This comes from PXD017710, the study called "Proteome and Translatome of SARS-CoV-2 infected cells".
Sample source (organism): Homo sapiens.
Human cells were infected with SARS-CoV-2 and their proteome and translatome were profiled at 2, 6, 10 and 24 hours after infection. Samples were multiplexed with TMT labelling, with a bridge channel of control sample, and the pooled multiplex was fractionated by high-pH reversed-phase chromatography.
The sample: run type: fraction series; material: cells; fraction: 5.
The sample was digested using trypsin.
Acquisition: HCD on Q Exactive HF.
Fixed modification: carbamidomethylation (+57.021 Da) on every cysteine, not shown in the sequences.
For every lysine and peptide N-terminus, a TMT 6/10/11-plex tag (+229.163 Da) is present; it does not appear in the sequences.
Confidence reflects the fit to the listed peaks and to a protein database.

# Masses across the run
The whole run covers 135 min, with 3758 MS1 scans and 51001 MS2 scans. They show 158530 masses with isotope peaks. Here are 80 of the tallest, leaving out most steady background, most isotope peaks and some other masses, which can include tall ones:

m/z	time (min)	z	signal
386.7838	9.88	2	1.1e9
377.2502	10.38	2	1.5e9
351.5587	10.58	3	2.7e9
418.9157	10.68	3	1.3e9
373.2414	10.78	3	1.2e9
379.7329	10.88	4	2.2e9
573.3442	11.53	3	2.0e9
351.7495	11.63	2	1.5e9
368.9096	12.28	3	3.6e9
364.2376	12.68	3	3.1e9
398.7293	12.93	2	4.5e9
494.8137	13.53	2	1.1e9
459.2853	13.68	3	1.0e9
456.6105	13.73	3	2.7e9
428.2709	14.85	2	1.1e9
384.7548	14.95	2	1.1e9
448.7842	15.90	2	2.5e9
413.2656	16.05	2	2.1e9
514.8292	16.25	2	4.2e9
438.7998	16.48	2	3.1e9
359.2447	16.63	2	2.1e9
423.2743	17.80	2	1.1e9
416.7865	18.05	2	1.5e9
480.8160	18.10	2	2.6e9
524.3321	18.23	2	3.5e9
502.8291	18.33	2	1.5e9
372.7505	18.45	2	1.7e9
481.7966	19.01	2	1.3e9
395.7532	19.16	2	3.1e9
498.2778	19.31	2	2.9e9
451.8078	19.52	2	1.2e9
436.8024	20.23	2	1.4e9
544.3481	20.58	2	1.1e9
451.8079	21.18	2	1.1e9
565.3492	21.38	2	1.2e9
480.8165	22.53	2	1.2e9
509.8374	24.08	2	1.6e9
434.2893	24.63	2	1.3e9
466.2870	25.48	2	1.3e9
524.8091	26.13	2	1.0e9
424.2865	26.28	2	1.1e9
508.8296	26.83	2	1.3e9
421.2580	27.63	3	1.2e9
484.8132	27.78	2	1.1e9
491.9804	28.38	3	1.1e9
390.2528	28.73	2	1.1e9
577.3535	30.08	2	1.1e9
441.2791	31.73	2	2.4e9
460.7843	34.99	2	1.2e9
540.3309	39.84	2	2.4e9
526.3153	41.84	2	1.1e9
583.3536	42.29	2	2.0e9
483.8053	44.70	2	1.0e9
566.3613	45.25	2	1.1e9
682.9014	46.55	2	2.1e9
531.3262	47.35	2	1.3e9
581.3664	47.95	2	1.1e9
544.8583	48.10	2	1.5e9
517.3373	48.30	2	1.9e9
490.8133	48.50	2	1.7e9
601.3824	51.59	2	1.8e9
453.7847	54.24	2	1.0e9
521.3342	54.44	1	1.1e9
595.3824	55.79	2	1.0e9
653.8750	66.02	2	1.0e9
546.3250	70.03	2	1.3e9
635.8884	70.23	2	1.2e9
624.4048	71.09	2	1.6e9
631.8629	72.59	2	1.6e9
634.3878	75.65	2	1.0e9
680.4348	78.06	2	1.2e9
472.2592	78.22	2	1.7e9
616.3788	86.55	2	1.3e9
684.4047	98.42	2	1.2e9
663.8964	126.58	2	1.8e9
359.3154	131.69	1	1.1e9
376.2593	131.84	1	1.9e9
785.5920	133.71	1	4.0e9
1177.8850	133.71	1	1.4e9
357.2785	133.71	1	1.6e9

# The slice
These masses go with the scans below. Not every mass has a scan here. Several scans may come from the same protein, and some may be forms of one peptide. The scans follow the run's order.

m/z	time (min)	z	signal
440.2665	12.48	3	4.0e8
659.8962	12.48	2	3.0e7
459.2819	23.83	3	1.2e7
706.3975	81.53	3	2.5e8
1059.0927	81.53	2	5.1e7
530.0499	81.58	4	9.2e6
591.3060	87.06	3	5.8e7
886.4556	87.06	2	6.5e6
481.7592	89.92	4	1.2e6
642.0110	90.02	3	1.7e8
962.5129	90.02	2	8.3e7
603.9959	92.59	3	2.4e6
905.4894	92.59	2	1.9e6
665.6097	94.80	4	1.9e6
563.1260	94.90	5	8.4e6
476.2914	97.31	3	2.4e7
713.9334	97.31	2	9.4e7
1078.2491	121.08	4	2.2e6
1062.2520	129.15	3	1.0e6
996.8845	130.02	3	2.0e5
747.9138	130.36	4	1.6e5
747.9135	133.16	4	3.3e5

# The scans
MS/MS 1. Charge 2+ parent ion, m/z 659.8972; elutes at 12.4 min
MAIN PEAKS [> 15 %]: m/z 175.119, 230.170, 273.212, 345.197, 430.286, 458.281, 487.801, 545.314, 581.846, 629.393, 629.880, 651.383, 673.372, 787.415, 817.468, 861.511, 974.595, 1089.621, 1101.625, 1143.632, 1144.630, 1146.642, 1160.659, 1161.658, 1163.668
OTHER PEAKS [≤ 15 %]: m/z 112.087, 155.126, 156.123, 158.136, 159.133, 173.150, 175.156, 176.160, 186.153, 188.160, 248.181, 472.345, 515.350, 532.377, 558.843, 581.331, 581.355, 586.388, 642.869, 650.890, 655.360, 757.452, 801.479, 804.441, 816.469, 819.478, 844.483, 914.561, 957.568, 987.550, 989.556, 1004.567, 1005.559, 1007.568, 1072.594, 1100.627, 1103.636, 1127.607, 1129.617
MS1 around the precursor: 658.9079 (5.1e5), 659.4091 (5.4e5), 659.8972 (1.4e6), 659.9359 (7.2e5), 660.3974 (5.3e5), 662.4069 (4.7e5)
Identified fragments:
175.12: y1 +R
532.38: y2 +K
861.51: y5 +SQN
974.60: y6 +I
487.80: y6^2
345.20: b1 +D
458.28: b2 +I
545.31: b3 +S
673.37: b4 +Q
787.42: b5 +N
515.35: y2-17
629.39: y3-17
757.45: y4-17
844.48: y5-17
957.57: y6-17
655.36: b4-18
430.29: a2
650.89: parent-18^2
651.38: parent-17^2
112.09: Imm-R-17
230.17: tag ion
Candidates:
1) DISQNKR (high, 99%)
Protein: Heat shock 70 kDa protein 1A (HSPA1A, P0DMV8) (or a close relative)

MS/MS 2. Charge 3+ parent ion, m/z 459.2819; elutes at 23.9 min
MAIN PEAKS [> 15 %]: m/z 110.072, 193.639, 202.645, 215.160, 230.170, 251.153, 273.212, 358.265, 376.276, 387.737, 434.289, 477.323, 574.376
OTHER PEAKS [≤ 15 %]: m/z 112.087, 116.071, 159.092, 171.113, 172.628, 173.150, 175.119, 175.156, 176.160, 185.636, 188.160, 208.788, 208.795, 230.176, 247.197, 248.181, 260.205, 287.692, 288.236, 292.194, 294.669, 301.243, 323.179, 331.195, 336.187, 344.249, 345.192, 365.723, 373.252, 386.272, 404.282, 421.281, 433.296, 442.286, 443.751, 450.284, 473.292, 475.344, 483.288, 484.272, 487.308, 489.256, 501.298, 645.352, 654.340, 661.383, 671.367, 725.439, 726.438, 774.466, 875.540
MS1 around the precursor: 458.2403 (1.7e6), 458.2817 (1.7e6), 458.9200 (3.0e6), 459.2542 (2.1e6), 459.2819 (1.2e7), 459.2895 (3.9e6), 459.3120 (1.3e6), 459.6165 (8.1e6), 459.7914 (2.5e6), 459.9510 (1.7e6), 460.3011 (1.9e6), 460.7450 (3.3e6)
Identified fragments:
376.28: y1 +K
477.32: y2 +T
574.38: y3 +P
287.69: y3^2
875.54: y6 +STI
386.27: b1 +R
193.64: b1^2
501.30: b2 +N[Deamidated]
251.15: b2^2
294.67: b3^2 +S
345.19: b4^2 +T
358.27: y1-18
483.29: b2-18
484.27: b2-17
671.37: b4-18
336.19: b4-18^2
112.09: Imm-R-17
230.17: tag ion
Candidates:
1) RN[Deamidated]STIPTK (high, 99%)
Protein: Heat shock 70 kDa protein 1A (HSPA1A, P0DMV8) (or a close relative)

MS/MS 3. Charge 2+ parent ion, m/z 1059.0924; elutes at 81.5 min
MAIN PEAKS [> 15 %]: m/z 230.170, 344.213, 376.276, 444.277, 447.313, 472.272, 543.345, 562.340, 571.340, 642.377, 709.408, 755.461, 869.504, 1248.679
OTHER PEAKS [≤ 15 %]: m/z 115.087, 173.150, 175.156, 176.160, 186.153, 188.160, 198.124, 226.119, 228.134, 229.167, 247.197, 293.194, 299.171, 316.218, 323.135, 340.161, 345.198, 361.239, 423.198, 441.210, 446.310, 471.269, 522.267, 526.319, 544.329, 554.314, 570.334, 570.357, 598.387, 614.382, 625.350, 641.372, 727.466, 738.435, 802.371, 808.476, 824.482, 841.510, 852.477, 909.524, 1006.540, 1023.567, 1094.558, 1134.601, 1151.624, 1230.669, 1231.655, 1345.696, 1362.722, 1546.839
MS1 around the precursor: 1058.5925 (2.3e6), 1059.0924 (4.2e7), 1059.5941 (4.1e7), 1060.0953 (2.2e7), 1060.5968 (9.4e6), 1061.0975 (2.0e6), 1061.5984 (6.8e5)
Identified fragments:
376.28: y1 +K
447.31: y2 +A
562.34: y3 +D
709.41: y4 +F
808.48: y5 +V
909.52: y6 +T
1023.57: y7 +N
1151.62: y8 +Q
1248.68: y9 +P
1362.72: y10 +N
1546.84: y12 +AL
344.21: b1 +N
472.27: b2 +Q
571.34: b3 +V
642.38: b4 +A
755.46: b5 +L
869.50: b6 +N
544.33: y3-18
1006.54: y7-17
1134.60: y8-17
1230.67: y9-18
1231.66: y9-17
1345.70: y10-17
554.31: b3-17
625.35: b4-17
738.44: b5-17
852.48: b6-17
316.22: a1
444.28: a2
543.35: a3
614.38: a4
727.47: a5
841.51: a6
198.12: internal PQ-28
226.12: internal PQ
228.13: internal QV
299.17: internal QVA
340.16: internal NPQ
441.21: internal PQNT
230.17: tag ion
Candidates:
1) NQVALNPQNTVFDAK (high, 99%)
Protein: Heat shock 70 kDa protein 1A (HSPA1A, P0DMV8)

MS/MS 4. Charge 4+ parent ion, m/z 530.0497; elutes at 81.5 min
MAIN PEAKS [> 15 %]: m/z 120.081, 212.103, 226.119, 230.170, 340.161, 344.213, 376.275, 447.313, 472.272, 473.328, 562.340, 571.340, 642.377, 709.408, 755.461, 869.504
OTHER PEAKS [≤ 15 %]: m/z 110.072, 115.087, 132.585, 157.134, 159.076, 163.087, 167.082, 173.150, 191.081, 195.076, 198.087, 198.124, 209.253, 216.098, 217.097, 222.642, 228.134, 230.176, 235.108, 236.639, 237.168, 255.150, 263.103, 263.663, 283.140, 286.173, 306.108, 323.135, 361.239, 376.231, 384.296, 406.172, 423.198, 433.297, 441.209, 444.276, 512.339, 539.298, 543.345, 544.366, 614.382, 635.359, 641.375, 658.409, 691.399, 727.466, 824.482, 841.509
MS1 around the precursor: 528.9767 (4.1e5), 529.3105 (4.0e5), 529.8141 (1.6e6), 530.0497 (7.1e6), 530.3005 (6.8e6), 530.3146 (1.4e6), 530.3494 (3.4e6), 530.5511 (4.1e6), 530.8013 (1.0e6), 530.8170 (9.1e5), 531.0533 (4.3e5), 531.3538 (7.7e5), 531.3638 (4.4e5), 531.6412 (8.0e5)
Same neutral mass as scan 3, in a different charge state and at about the same time. Shared peaks include scan 3's b3, b4, b5, b6, y1, y2, y3 and y4.
Identified fragments:
376.28: y1 +K
447.31: y2 +A
562.34: y3 +D
709.41: y4 +F
344.21: b1 +N
472.27: b2 +Q
571.34: b3 +V
642.38: b4 +A
755.46: b5 +L
869.50: b6 +N
691.40: y4-18
444.28: a2
543.35: a3
614.38: a4
727.47: a5
841.51: a6
198.09: internal NT-18
198.12: internal PQ-28
212.10: internal NP
216.10: internal NT
226.12: internal PQ
228.13: internal QV
235.11: internal FD-28
263.10: internal FD
340.16: internal NPQ
441.21: internal PQNT
120.08: Imm-F
230.17: tag ion
Candidates:
1) NQVALNPQNTVFDAK (high, 99%)
Protein: Heat shock 70 kDa protein 1A (HSPA1A, P0DMV8)

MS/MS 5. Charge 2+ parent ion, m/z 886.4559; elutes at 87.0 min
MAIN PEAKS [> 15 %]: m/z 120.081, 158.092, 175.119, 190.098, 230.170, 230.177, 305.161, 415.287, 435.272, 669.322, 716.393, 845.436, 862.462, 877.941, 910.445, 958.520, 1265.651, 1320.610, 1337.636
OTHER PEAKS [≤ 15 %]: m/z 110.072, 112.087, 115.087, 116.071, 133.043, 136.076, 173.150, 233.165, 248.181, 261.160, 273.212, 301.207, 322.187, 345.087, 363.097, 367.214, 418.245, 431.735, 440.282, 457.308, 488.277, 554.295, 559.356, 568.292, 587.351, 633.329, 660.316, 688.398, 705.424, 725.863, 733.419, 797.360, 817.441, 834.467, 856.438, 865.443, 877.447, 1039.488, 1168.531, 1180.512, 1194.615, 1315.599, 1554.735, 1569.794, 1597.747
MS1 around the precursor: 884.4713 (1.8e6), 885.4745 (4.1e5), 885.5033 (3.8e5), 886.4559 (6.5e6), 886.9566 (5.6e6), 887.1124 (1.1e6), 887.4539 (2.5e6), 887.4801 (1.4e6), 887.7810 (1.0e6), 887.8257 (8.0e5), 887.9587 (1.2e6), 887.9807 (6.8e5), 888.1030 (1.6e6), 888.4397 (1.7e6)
Identified fragments:
175.12: y1 +R
322.19: y2 +F
435.27: y3 +L
797.36: y6 +CSD
910.45: y7 +L
1039.49: y8 +E
1168.53: y9 +E
1315.60: y10 +F
301.21: b1 +A
457.31: b2 +R
733.42: b4 +FE
862.46: b5 +E
488.28: b6^2 +L
568.29: b7^2 +C
1337.64: b9 +SD
669.32: b9^2
725.86: b10^2 +L
158.09: y1-17
305.16: y2-17
418.25: y3-17
440.28: b2-17
587.35: b3-17
716.39: b4-17
845.44: b5-17
958.52: b6-17
1320.61: b9-17
660.32: b9-18^2
273.21: a1
705.42: a4
834.47: a5
877.45: parent-18^2
877.94: parent-17^2
233.17: internal LF-28
261.16: internal LF
345.09: internal CSD-18
363.10: internal CSD
112.09: Imm-R-17
120.08: Imm-F
133.04: Imm-C(cam)
230.17: tag ion
Candidates:
1) ARFEELCSDLFR (high, 99%)
Protein: Heat shock 70 kDa protein 1A (HSPA1A, P0DMV8) (or a close relative)

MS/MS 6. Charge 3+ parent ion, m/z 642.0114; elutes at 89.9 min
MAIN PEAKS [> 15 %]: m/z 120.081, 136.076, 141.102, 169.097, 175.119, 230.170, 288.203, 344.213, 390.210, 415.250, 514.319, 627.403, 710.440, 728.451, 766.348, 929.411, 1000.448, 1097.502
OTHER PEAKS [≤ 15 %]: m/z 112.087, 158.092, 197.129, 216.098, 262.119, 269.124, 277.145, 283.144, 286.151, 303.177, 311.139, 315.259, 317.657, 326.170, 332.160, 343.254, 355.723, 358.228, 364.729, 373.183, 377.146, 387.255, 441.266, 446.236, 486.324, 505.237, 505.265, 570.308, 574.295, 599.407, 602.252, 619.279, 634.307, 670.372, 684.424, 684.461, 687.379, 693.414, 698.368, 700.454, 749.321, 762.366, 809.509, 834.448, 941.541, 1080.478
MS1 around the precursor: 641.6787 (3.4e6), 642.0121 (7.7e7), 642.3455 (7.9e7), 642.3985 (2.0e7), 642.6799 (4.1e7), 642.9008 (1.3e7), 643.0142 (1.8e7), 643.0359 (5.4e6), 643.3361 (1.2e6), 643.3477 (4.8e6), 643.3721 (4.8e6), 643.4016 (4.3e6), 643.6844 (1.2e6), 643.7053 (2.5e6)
Identified fragments:
175.12: y1 +R
303.18: y2 +Q
390.21: y3 +S
505.24: y4 +D
619.28: y5 +N
766.35: y6 +F
929.41: y7 +Y
1000.45: y8 +A
1097.50: y9 +P
344.21: b1 +N
415.25: b2 +A
514.32: b3 +V
627.40: b4 +I
728.45: b5 +T
158.09: y1-17
286.15: y2-17
373.18: y3-17
602.25: y5-17
749.32: y6-17
1080.48: y9-17
710.44: b5-18
809.51: b6-18
387.26: a2
486.32: a3
599.41: a4
700.45: a5
141.10: internal PA-28
169.10: internal PA
197.13: internal VP
216.10: internal SQ
262.12: internal FN
283.14: internal YF-28
311.14: internal YF
332.16: internal PAY
377.15: internal FND
112.09: Imm-R-17
120.08: Imm-F
136.08: Imm-Y
230.17: tag ion
Candidates:
1) NAVITVPAYFNDSQR (high, 99%)
Protein: Heat shock 70 kDa protein 1A (HSPA1A, P0DMV8) (or a close relative)

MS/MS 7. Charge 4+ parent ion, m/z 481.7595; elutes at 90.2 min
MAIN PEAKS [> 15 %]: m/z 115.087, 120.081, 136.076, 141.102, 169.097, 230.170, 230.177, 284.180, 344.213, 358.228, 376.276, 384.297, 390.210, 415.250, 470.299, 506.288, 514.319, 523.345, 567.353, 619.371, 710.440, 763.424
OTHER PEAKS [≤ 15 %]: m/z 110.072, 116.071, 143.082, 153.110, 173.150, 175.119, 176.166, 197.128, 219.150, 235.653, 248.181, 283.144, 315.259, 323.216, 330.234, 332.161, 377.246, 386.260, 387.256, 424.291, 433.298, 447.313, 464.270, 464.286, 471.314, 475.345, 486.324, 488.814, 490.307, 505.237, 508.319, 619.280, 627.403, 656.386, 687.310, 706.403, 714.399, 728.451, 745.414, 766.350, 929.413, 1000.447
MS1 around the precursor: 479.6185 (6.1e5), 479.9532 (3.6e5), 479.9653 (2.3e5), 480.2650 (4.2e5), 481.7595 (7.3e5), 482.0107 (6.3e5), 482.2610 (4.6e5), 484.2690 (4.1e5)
The same neutral mass as scan 6, at another charge and at about the same time. Recurring here: scan 6's b5, y1, y3, y4, y5, y6, y7 and y8.
Identified fragments:
175.12: y1 +R
390.21: y3 +SQ
505.24: y4 +D
619.28: y5 +N
766.35: y6 +F
929.41: y7 +Y
1000.45: y8 +A
344.21: b1 +N
415.25: b2 +A
514.32: b3 +V
627.40: b4 +I
728.45: b5 +T
710.44: b5-18
387.26: a2
486.32: a3
332.16: internal PAY
120.08: Imm-F
136.08: Imm-Y
230.17: tag ion
Candidates:
1) NAVITVPAYFNDSQR (high, 99%)
Protein: Heat shock 70 kDa protein 1A (HSPA1A, P0DMV8) (or a close relative)

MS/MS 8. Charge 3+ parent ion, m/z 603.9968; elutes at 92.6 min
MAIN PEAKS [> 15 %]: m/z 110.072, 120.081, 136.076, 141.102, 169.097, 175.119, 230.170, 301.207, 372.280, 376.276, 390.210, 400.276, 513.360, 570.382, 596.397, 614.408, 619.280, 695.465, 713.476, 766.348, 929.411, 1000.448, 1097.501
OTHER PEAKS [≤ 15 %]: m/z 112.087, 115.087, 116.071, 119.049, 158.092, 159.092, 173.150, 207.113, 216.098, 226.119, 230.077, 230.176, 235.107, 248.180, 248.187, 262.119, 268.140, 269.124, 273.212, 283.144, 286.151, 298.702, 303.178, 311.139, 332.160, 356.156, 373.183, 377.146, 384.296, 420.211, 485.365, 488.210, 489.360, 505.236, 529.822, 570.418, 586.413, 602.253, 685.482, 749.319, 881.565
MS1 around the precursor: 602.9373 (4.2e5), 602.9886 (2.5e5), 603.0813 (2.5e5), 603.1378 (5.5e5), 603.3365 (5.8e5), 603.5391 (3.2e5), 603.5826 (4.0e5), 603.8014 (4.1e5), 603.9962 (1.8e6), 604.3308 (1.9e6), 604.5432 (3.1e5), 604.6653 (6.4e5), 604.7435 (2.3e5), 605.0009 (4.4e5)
Against scan 7, the neutral mass is about 114.04 Da lighter. Shared peaks include that scan's y1, y3, y4, y5, y6, y7 and y8. Shifted by that mass: that scan's b2 to 301.21 (b1 here), b3 to 400.28 (b2 here), b4 to 513.36 (b3 here), b5 to 614.41 (b4 here).
Identified fragments:
175.12: y1 +R
303.18: y2 +Q
390.21: y3 +S
505.24: y4 +D
619.28: y5 +N
766.35: y6 +F
929.41: y7 +Y
1000.45: y8 +A
1097.50: y9 +P
301.21: b1 +A
400.28: b2 +V
513.36: b3 +I
614.41: b4 +T
713.48: b5 +V
881.57: b7 +PA
158.09: y1-17
286.15: y2-17
373.18: y3-17
488.21: y4-17
602.25: y5-17
749.32: y6-17
596.40: b4-18
695.47: b5-18
273.21: a1
372.28: a2
485.37: a3
586.41: a4
685.48: a5
141.10: internal PA-28
169.10: internal PA
207.11: internal AY-28
216.10: internal SQ
230.08: internal ND
235.11: internal AY
262.12: internal FN
283.14: internal YF-28
311.14: internal YF
332.16: internal PAY
377.15: internal FND
112.09: Imm-R-17
120.08: Imm-F
136.08: Imm-Y
230.17: tag ion
Candidates:
1) AVITVPAYFNDSQR (high, 99%)
Protein: Heat shock 70 kDa protein 1A (HSPA1A, P0DMV8) (or a close relative)

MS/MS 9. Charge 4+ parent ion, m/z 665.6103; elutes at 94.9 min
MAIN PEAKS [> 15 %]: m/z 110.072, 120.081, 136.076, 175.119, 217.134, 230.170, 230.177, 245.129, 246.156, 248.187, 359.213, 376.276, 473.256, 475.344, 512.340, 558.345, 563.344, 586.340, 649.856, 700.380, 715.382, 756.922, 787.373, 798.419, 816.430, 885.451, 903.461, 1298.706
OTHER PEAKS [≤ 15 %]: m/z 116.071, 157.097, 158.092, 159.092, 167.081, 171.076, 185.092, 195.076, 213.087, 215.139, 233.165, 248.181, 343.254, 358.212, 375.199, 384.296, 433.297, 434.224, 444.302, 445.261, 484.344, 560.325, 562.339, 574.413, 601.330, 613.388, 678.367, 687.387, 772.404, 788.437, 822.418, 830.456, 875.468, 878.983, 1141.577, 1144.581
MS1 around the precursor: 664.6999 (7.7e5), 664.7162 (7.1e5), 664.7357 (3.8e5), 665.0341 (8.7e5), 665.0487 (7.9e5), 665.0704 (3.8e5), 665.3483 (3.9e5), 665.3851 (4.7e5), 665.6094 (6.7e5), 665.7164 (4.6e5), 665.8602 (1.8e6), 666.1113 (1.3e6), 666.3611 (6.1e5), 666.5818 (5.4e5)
Identified fragments:
175.12: y1 +R
246.16: y2 +A
375.20: y3 +E
787.37: y6 +PWE
601.33: y8^2 +GK
1298.71: y9 +P
649.86: y9^2
700.38: y10^2 +T
756.92: y11^2 +I
830.46: y12^2 +F
878.98: y13^2 +P
359.21: b1 +E
473.26: b2 +N
586.34: b3 +L
715.38: b4 +E
816.43: b5 +T
903.46: b6 +S
158.09: y1-17
798.42: b5-18
885.45: b6-18
445.26: a2
558.35: a3
687.39: a4
788.44: a5
875.47: a6
157.10: internal SP-28
167.08: internal SP-18
185.09: internal SP
215.14: internal IT
217.13: internal PF-28
245.13: internal PF
358.21: internal PFI
512.34: internal PGK
613.39: internal TPGK
120.08: Imm-F
159.09: Imm-W
230.17: tag ion
Candidates:
1) ENLETSPFITPGKPWEEAR (high, 99%)
Protein: Rho GTPase-activating protein 35 (ARHGAP35, Q9NRY4)

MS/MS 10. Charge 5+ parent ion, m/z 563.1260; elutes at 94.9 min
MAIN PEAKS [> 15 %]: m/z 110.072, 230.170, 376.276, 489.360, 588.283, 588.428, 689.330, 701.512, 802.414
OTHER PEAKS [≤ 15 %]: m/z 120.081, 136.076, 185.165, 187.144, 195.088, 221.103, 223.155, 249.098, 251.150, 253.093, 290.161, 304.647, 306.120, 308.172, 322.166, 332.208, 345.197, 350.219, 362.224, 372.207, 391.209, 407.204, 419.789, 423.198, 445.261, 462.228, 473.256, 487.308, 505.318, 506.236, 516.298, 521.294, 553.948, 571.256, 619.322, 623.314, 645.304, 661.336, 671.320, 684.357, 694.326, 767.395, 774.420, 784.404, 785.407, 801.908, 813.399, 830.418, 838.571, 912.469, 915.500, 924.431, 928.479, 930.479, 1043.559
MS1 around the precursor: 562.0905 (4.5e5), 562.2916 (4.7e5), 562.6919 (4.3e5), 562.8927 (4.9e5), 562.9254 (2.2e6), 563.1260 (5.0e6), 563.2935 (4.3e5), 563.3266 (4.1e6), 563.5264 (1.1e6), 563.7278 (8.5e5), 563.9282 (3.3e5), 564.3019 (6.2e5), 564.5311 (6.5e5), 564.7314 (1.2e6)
Identified fragments:
376.28: y1 +K
489.36: y2 +I
588.43: y3 +V
701.51: y4 +L
838.57: y5 +H
419.79: y5^2
345.20: b1 +D
473.26: b2 +Q
588.28: b3 +D
689.33: b4 +T
802.41: b5 +L
915.50: b6 +I
1043.56: b7 +Q
619.32: b9^2 +HG
801.91: b12^2 +IHD
830.42: b13^2 +G
553.95: b13^3
571.26: b3-17
671.32: b4-18
784.40: b5-18
928.48: b15-18^2
445.26: a2
661.34: a4
774.42: a5
195.09: internal HG
223.16: internal IH-28
251.15: internal IH
253.09: internal HD
308.17: internal HGI
350.22: internal VHL
423.20: internal GIHD
110.07: Imm-H
230.17: tag ion
785.41: b5-18+i
Candidates:
1) DQDTLIQHGIHDGLTVHLVIK at M+1 (high, 99%)
Protein: Ubiquilin-2 (UBQLN2, Q9UHD9)

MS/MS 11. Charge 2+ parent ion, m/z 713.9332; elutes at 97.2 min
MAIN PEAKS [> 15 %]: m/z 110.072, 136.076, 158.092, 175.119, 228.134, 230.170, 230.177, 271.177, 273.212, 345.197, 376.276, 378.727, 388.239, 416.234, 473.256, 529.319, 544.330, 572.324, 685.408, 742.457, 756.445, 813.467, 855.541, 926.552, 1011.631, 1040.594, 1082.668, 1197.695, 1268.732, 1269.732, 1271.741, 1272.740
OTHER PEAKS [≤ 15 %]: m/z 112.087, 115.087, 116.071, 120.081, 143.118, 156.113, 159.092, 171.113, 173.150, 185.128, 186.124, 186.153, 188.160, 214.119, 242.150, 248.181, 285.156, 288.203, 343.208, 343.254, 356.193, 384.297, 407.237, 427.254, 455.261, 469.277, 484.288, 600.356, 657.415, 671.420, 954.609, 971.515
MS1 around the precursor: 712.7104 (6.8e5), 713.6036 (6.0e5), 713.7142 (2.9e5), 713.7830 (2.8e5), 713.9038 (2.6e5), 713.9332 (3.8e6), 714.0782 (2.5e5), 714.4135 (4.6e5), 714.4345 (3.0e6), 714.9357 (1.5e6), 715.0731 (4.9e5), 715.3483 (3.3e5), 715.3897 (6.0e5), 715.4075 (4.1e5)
Identified fragments:
175.12: y1 +R
288.20: y2 +L
671.42: y6
742.46: y7 +A
855.54: y8 +I
954.61: y9 +V
1011.63: y10 +G
1082.67: y11 +A
345.20: b1 +D
416.23: b2 +A
473.26: b3 +G
572.32: b4 +V
685.41: b5 +I
756.45: b6 +A
813.47: b7 +G
926.55: b8 +L
1040.59: b9 +N
158.09: y1-17
271.18: y2-17
484.29: y4-17
388.24: a2
544.33: a4
657.42: a5
143.12: internal GL-28
171.11: internal GL
185.13: internal IA
186.12: internal NV-28
214.12: internal NV
228.13: internal LN
242.15: internal IAG
285.16: internal GLN
356.19: internal AGLN
112.09: Imm-R-17
230.17: tag ion
Candidates:
1) DAGVIAGLNVLR (high, 99%)
Protein: Heat shock 70 kDa protein 1A (HSPA1A, P0DMV8) (or a close relative)

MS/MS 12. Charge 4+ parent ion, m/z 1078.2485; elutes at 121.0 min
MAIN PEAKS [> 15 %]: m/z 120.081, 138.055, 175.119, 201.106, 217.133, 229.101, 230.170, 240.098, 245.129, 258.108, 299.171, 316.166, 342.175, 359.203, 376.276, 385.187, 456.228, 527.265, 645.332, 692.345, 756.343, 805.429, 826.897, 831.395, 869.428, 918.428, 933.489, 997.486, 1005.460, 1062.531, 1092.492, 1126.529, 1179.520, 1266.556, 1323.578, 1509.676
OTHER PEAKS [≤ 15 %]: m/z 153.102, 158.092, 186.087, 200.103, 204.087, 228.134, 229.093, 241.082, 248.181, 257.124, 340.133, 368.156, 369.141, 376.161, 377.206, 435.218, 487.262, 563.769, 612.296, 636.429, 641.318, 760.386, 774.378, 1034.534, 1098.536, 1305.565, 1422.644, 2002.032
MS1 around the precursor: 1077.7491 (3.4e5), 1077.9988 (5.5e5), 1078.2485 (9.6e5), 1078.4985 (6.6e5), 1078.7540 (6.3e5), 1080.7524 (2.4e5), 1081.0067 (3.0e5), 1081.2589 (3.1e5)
Identified fragments:
175.12: y1 +R
359.20: y3 +PS
487.26: y4 +Q
645.33: y6 +GT
774.38: y7 +E
831.40: y8 +G
918.43: y9 +S
1005.46: y10 +S
1092.49: y11 +S
1179.52: y12 +S
1266.56: y13 +S
1323.58: y14 +G
1422.64: y15 +V
1509.68: y16 +S
377.21: b1 +M[Oxidation]
641.32: b3 +YT
756.34: b4 +D
869.43: b5 +I
997.49: b6 +Q
1126.53: b7 +E
158.09: y1-17
342.18: y3-17
1305.57: y14-18
692.35: b4-64
805.43: b5-64
933.49: b6-64
1062.53: b7-64
1098.54: a7
186.09: internal NA
200.10: internal AQ
201.11: internal PM-28
217.13: internal PF-28
228.13: internal LN
229.09: internal GGN
229.10: internal PM
240.10: internal QE-18
245.13: internal PF
257.12: internal NAA
258.11: internal QE
299.17: internal LNA
316.17: internal PFA
376.16: internal FGGN
456.23: internal PMLN
527.27: internal PMLNA
120.08: Imm-F
230.17: tag ion
Candidates:
1) M[Oxidation]YTDIQEPMLNAAQEQFGGNPFASVGSSSSSGEGTQPSR at M+2 (fairly high, 85%)
2) M[Oxidation]YTDIQEPMLNAAQEQFGGN[Deamidated]PFASVGSSSSSGEGTQPSR at M+1 (very low, 5%)
The 1 Da shift has two readings: isotope or deamidation.
Protein: Ubiquilin-2 (UBQLN2, Q9UHD9)

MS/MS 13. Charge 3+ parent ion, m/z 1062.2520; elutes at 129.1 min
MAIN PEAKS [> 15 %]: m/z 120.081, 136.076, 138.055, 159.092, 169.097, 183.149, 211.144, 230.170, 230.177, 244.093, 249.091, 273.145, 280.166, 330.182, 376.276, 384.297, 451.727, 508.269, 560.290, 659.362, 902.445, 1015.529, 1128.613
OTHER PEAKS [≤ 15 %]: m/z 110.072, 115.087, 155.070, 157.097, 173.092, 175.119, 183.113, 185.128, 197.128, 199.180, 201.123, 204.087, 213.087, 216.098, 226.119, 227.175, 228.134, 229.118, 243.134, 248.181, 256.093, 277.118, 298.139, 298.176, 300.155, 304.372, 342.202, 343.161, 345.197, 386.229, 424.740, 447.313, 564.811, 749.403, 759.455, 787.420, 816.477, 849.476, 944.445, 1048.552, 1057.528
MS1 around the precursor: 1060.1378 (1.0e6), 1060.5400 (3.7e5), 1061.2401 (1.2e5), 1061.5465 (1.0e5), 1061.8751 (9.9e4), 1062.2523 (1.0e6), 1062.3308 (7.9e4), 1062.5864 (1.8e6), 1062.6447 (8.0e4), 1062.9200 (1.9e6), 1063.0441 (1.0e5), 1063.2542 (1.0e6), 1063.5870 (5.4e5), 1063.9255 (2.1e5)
Identified fragments:
560.29: b3 +SEN
659.36: b4 +V
787.42: b5 +Q
902.45: b6 +D
1015.53: b7 +L
1128.61: b8 +L
185.13: y2-18
280.17: internal PLS-18
298.18: internal PLS
300.16: internal GLE
342.20: internal DLL
343.16: internal ENV
230.17: tag ion
Candidates:
1) SENVQDLLLLDVAPLSLGLETAGGVM[Oxidation]TAL (low, 55%)
2) other (low, 45%)
Protein: Heat shock 70 kDa protein 1A (HSPA1A, P0DMV8), if the peptide is right

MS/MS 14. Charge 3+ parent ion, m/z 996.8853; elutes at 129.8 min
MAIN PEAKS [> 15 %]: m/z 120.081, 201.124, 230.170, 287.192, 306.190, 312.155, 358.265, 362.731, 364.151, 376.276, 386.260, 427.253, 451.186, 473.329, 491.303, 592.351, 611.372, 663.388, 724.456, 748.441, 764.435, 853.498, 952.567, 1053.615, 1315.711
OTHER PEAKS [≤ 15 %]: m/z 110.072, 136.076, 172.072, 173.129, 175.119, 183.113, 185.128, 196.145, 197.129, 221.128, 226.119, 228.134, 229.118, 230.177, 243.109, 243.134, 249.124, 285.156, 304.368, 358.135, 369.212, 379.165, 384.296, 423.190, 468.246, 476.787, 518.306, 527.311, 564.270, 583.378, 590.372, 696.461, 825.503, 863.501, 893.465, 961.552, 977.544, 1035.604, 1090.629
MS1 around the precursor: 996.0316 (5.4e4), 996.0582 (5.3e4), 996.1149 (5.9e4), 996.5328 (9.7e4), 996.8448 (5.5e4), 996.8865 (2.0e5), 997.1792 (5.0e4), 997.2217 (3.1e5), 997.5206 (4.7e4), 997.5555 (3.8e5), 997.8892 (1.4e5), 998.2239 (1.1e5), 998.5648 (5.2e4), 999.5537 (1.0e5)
Identified fragments:
376.28: y1 +K
491.30: y2 +D
592.35: y3 +T
663.39: y4 +A
764.44: y5 +T
863.50: y6 +V
977.54: y7 +N
1090.63: y8 +L
287.19: b1 +G
386.26: b2 +V
611.37: b4 +PQ
724.46: b5 +I
853.50: b6 +E
952.57: b7 +V
1053.62: b8 +T
1315.71: b10 +FD
1035.60: b8-18
358.27: a2
583.38: a4
696.46: a5
825.50: a6
172.07: internal NG
173.13: internal VT-28
183.11: internal VT-18
197.13: internal VP
201.12: internal VT
221.13: internal TF-28
226.12: internal PQ
228.13: internal LN
229.12: internal EV
243.11: internal ANG
243.13: internal IE
249.12: internal TF
285.16: internal NGI
358.14: internal DANG
364.15: internal TFD
468.25: internal PQIE
120.08: Imm-F
230.17: tag ion
Candidates:
1) GVPQIEVTFDIDANGILNVTATDK (high, 99%)
Protein: Heat shock 70 kDa protein 1A (HSPA1A, P0DMV8) (or a close relative)

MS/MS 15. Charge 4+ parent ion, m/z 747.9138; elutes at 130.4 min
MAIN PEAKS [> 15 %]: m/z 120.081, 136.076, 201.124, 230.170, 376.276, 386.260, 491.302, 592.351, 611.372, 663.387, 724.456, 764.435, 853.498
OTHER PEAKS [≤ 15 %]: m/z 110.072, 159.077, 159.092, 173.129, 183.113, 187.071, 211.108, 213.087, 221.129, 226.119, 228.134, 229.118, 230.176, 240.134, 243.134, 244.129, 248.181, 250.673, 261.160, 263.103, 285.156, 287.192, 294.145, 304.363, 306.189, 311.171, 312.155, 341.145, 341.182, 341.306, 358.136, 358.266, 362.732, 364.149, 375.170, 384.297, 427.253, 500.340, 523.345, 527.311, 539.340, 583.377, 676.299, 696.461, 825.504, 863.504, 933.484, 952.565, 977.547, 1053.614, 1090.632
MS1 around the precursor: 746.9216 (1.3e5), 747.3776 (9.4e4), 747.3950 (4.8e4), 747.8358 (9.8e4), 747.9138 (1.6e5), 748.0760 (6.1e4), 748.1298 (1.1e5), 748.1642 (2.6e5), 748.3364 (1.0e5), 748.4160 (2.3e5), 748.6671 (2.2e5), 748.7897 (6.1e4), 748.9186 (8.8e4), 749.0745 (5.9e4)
Same neutral mass as scan 14, in a different charge state. Recurring here: that scan's y1, y2, y3, y4, y5, y6, y7 and y8.
Identified fragments:
376.28: y1 +K
491.30: y2 +D
592.35: y3 +T
663.39: y4 +A
764.44: y5 +T
863.50: y6 +V
977.55: y7 +N
1090.63: y8 +L
287.19: b1 +G
386.26: b2 +V
611.37: b4 +PQ
724.46: b5 +I
853.50: b6 +E
952.57: b7 +V
1053.61: b8 +T
358.27: a2
583.38: a4
696.46: a5
825.50: a6
159.08: internal DA-28
173.13: internal VT-28
183.11: internal VT-18
187.07: internal DA
201.12: internal VT
211.11: internal EV-18
226.12: internal PQ
228.13: internal LN
229.12: internal EV
243.13: internal IE
263.10: internal FD
285.16: internal NGI
358.14: internal DANG
364.15: internal TFD
120.08: Imm-F
230.17: tag ion
Candidates:
1) GVPQIEVTFDIDANGILNVTATDK (high, 99%)
Protein: Heat shock 70 kDa protein 1A (HSPA1A, P0DMV8) (or a close relative)

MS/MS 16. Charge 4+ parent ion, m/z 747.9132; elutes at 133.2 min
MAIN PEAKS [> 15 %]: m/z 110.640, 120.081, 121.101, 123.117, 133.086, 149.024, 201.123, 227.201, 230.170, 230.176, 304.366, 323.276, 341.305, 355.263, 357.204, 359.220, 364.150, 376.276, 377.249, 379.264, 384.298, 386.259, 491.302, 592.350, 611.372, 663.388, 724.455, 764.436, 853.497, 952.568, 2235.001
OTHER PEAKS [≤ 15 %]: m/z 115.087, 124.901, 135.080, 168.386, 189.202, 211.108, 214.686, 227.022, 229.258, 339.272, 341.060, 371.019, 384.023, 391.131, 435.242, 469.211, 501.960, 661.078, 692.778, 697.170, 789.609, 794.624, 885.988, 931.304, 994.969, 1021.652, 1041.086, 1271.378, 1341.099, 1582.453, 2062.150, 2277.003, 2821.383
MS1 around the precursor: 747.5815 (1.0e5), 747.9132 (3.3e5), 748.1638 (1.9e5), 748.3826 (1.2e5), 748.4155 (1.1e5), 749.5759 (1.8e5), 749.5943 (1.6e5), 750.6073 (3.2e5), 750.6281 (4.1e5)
Same precursor as scan 15, but 3 min later. Recurring here: scan 15's b5, b6, b7, y1, y2, y3, y4 and y5.
Identified fragments:
376.28: y1 +K
491.30: y2 +D
592.35: y3 +T
663.39: y4 +A
764.44: y5 +T
386.26: b2 +GV
611.37: b4 +PQ
724.46: b5 +I
853.50: b6 +E
952.57: b7 +V
364.15: internal TFD
120.08: Imm-F
230.17: tag ion
Candidates:
1) GVPQIEVTFDIDANGILNVTATDK (fairly high, 90%)
Protein: Heat shock 70 kDa protein 1A (HSPA1A, P0DMV8) (or a close relative)

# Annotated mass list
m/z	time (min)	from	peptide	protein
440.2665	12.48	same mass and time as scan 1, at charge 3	DISQNKR	HSPA1A (or a close relative)
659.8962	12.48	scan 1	DISQNKR	HSPA1A (or a close relative)
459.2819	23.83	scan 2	RN[Deamidated]STIPTK	HSPA1A (or a close relative)
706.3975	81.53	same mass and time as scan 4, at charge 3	NQVALNPQNTVFDAK	HSPA1A
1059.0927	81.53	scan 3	NQVALNPQNTVFDAK	HSPA1A
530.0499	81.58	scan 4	NQVALNPQNTVFDAK	HSPA1A
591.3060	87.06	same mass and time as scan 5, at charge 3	ARFEELCSDLFR	HSPA1A (or a close relative)
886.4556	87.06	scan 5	ARFEELCSDLFR	HSPA1A (or a close relative)
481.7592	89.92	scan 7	NAVITVPAYFNDSQR	HSPA1A (or a close relative)
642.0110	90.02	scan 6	NAVITVPAYFNDSQR	HSPA1A (or a close relative)
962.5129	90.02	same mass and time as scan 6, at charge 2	NAVITVPAYFNDSQR	HSPA1A (or a close relative)
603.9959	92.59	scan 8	AVITVPAYFNDSQR	HSPA1A (or a close relative)
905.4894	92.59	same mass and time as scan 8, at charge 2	AVITVPAYFNDSQR	HSPA1A (or a close relative)
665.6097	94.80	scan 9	ENLETSPFITPGKPWEEAR	ARHGAP35
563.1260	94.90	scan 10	DQDTLIQHGIHDGLTVHLVIK at M+1	UBQLN2
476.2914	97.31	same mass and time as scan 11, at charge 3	DAGVIAGLNVLR	HSPA1A (or a close relative)
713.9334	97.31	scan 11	DAGVIAGLNVLR	HSPA1A (or a close relative)
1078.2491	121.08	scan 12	M[Oxidation]YTDIQEPMLNAAQEQFGGNPFASVGSSSSSGEGTQPSR at M+2	UBQLN2
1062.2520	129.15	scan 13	SENVQDLLLLDVAPLSLGLETAGGVM[Oxidation]TAL (uncertain)	HSPA1A, if the peptide is right
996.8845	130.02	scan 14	GVPQIEVTFDIDANGILNVTATDK	HSPA1A (or a close relative)
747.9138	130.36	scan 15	GVPQIEVTFDIDANGILNVTATDK	HSPA1A (or a close relative)
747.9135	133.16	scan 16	GVPQIEVTFDIDANGILNVTATDK	HSPA1A (or a close relative)

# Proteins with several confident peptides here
- Scans 1, 2, 3, 4, 5, 6, 7, 8, 11, 14, 15 and 16: 8 peptides of Heat shock 70 kDa protein 1A (HSPA1A, P0DMV8). These scans cover residues 57-71, 141-155, 160-171, 252-258, 300-311, 416-423 and 470-493 of its 641 residues. 7 of the peptides could also come from a close relative. Scan 13 may belong here too.
- Scans 10 and 12: 2 peptides of Ubiquilin-2 (UBQLN2, Q9UHD9). These scans cover residues 83-103 and 271-309 of its 624 residues.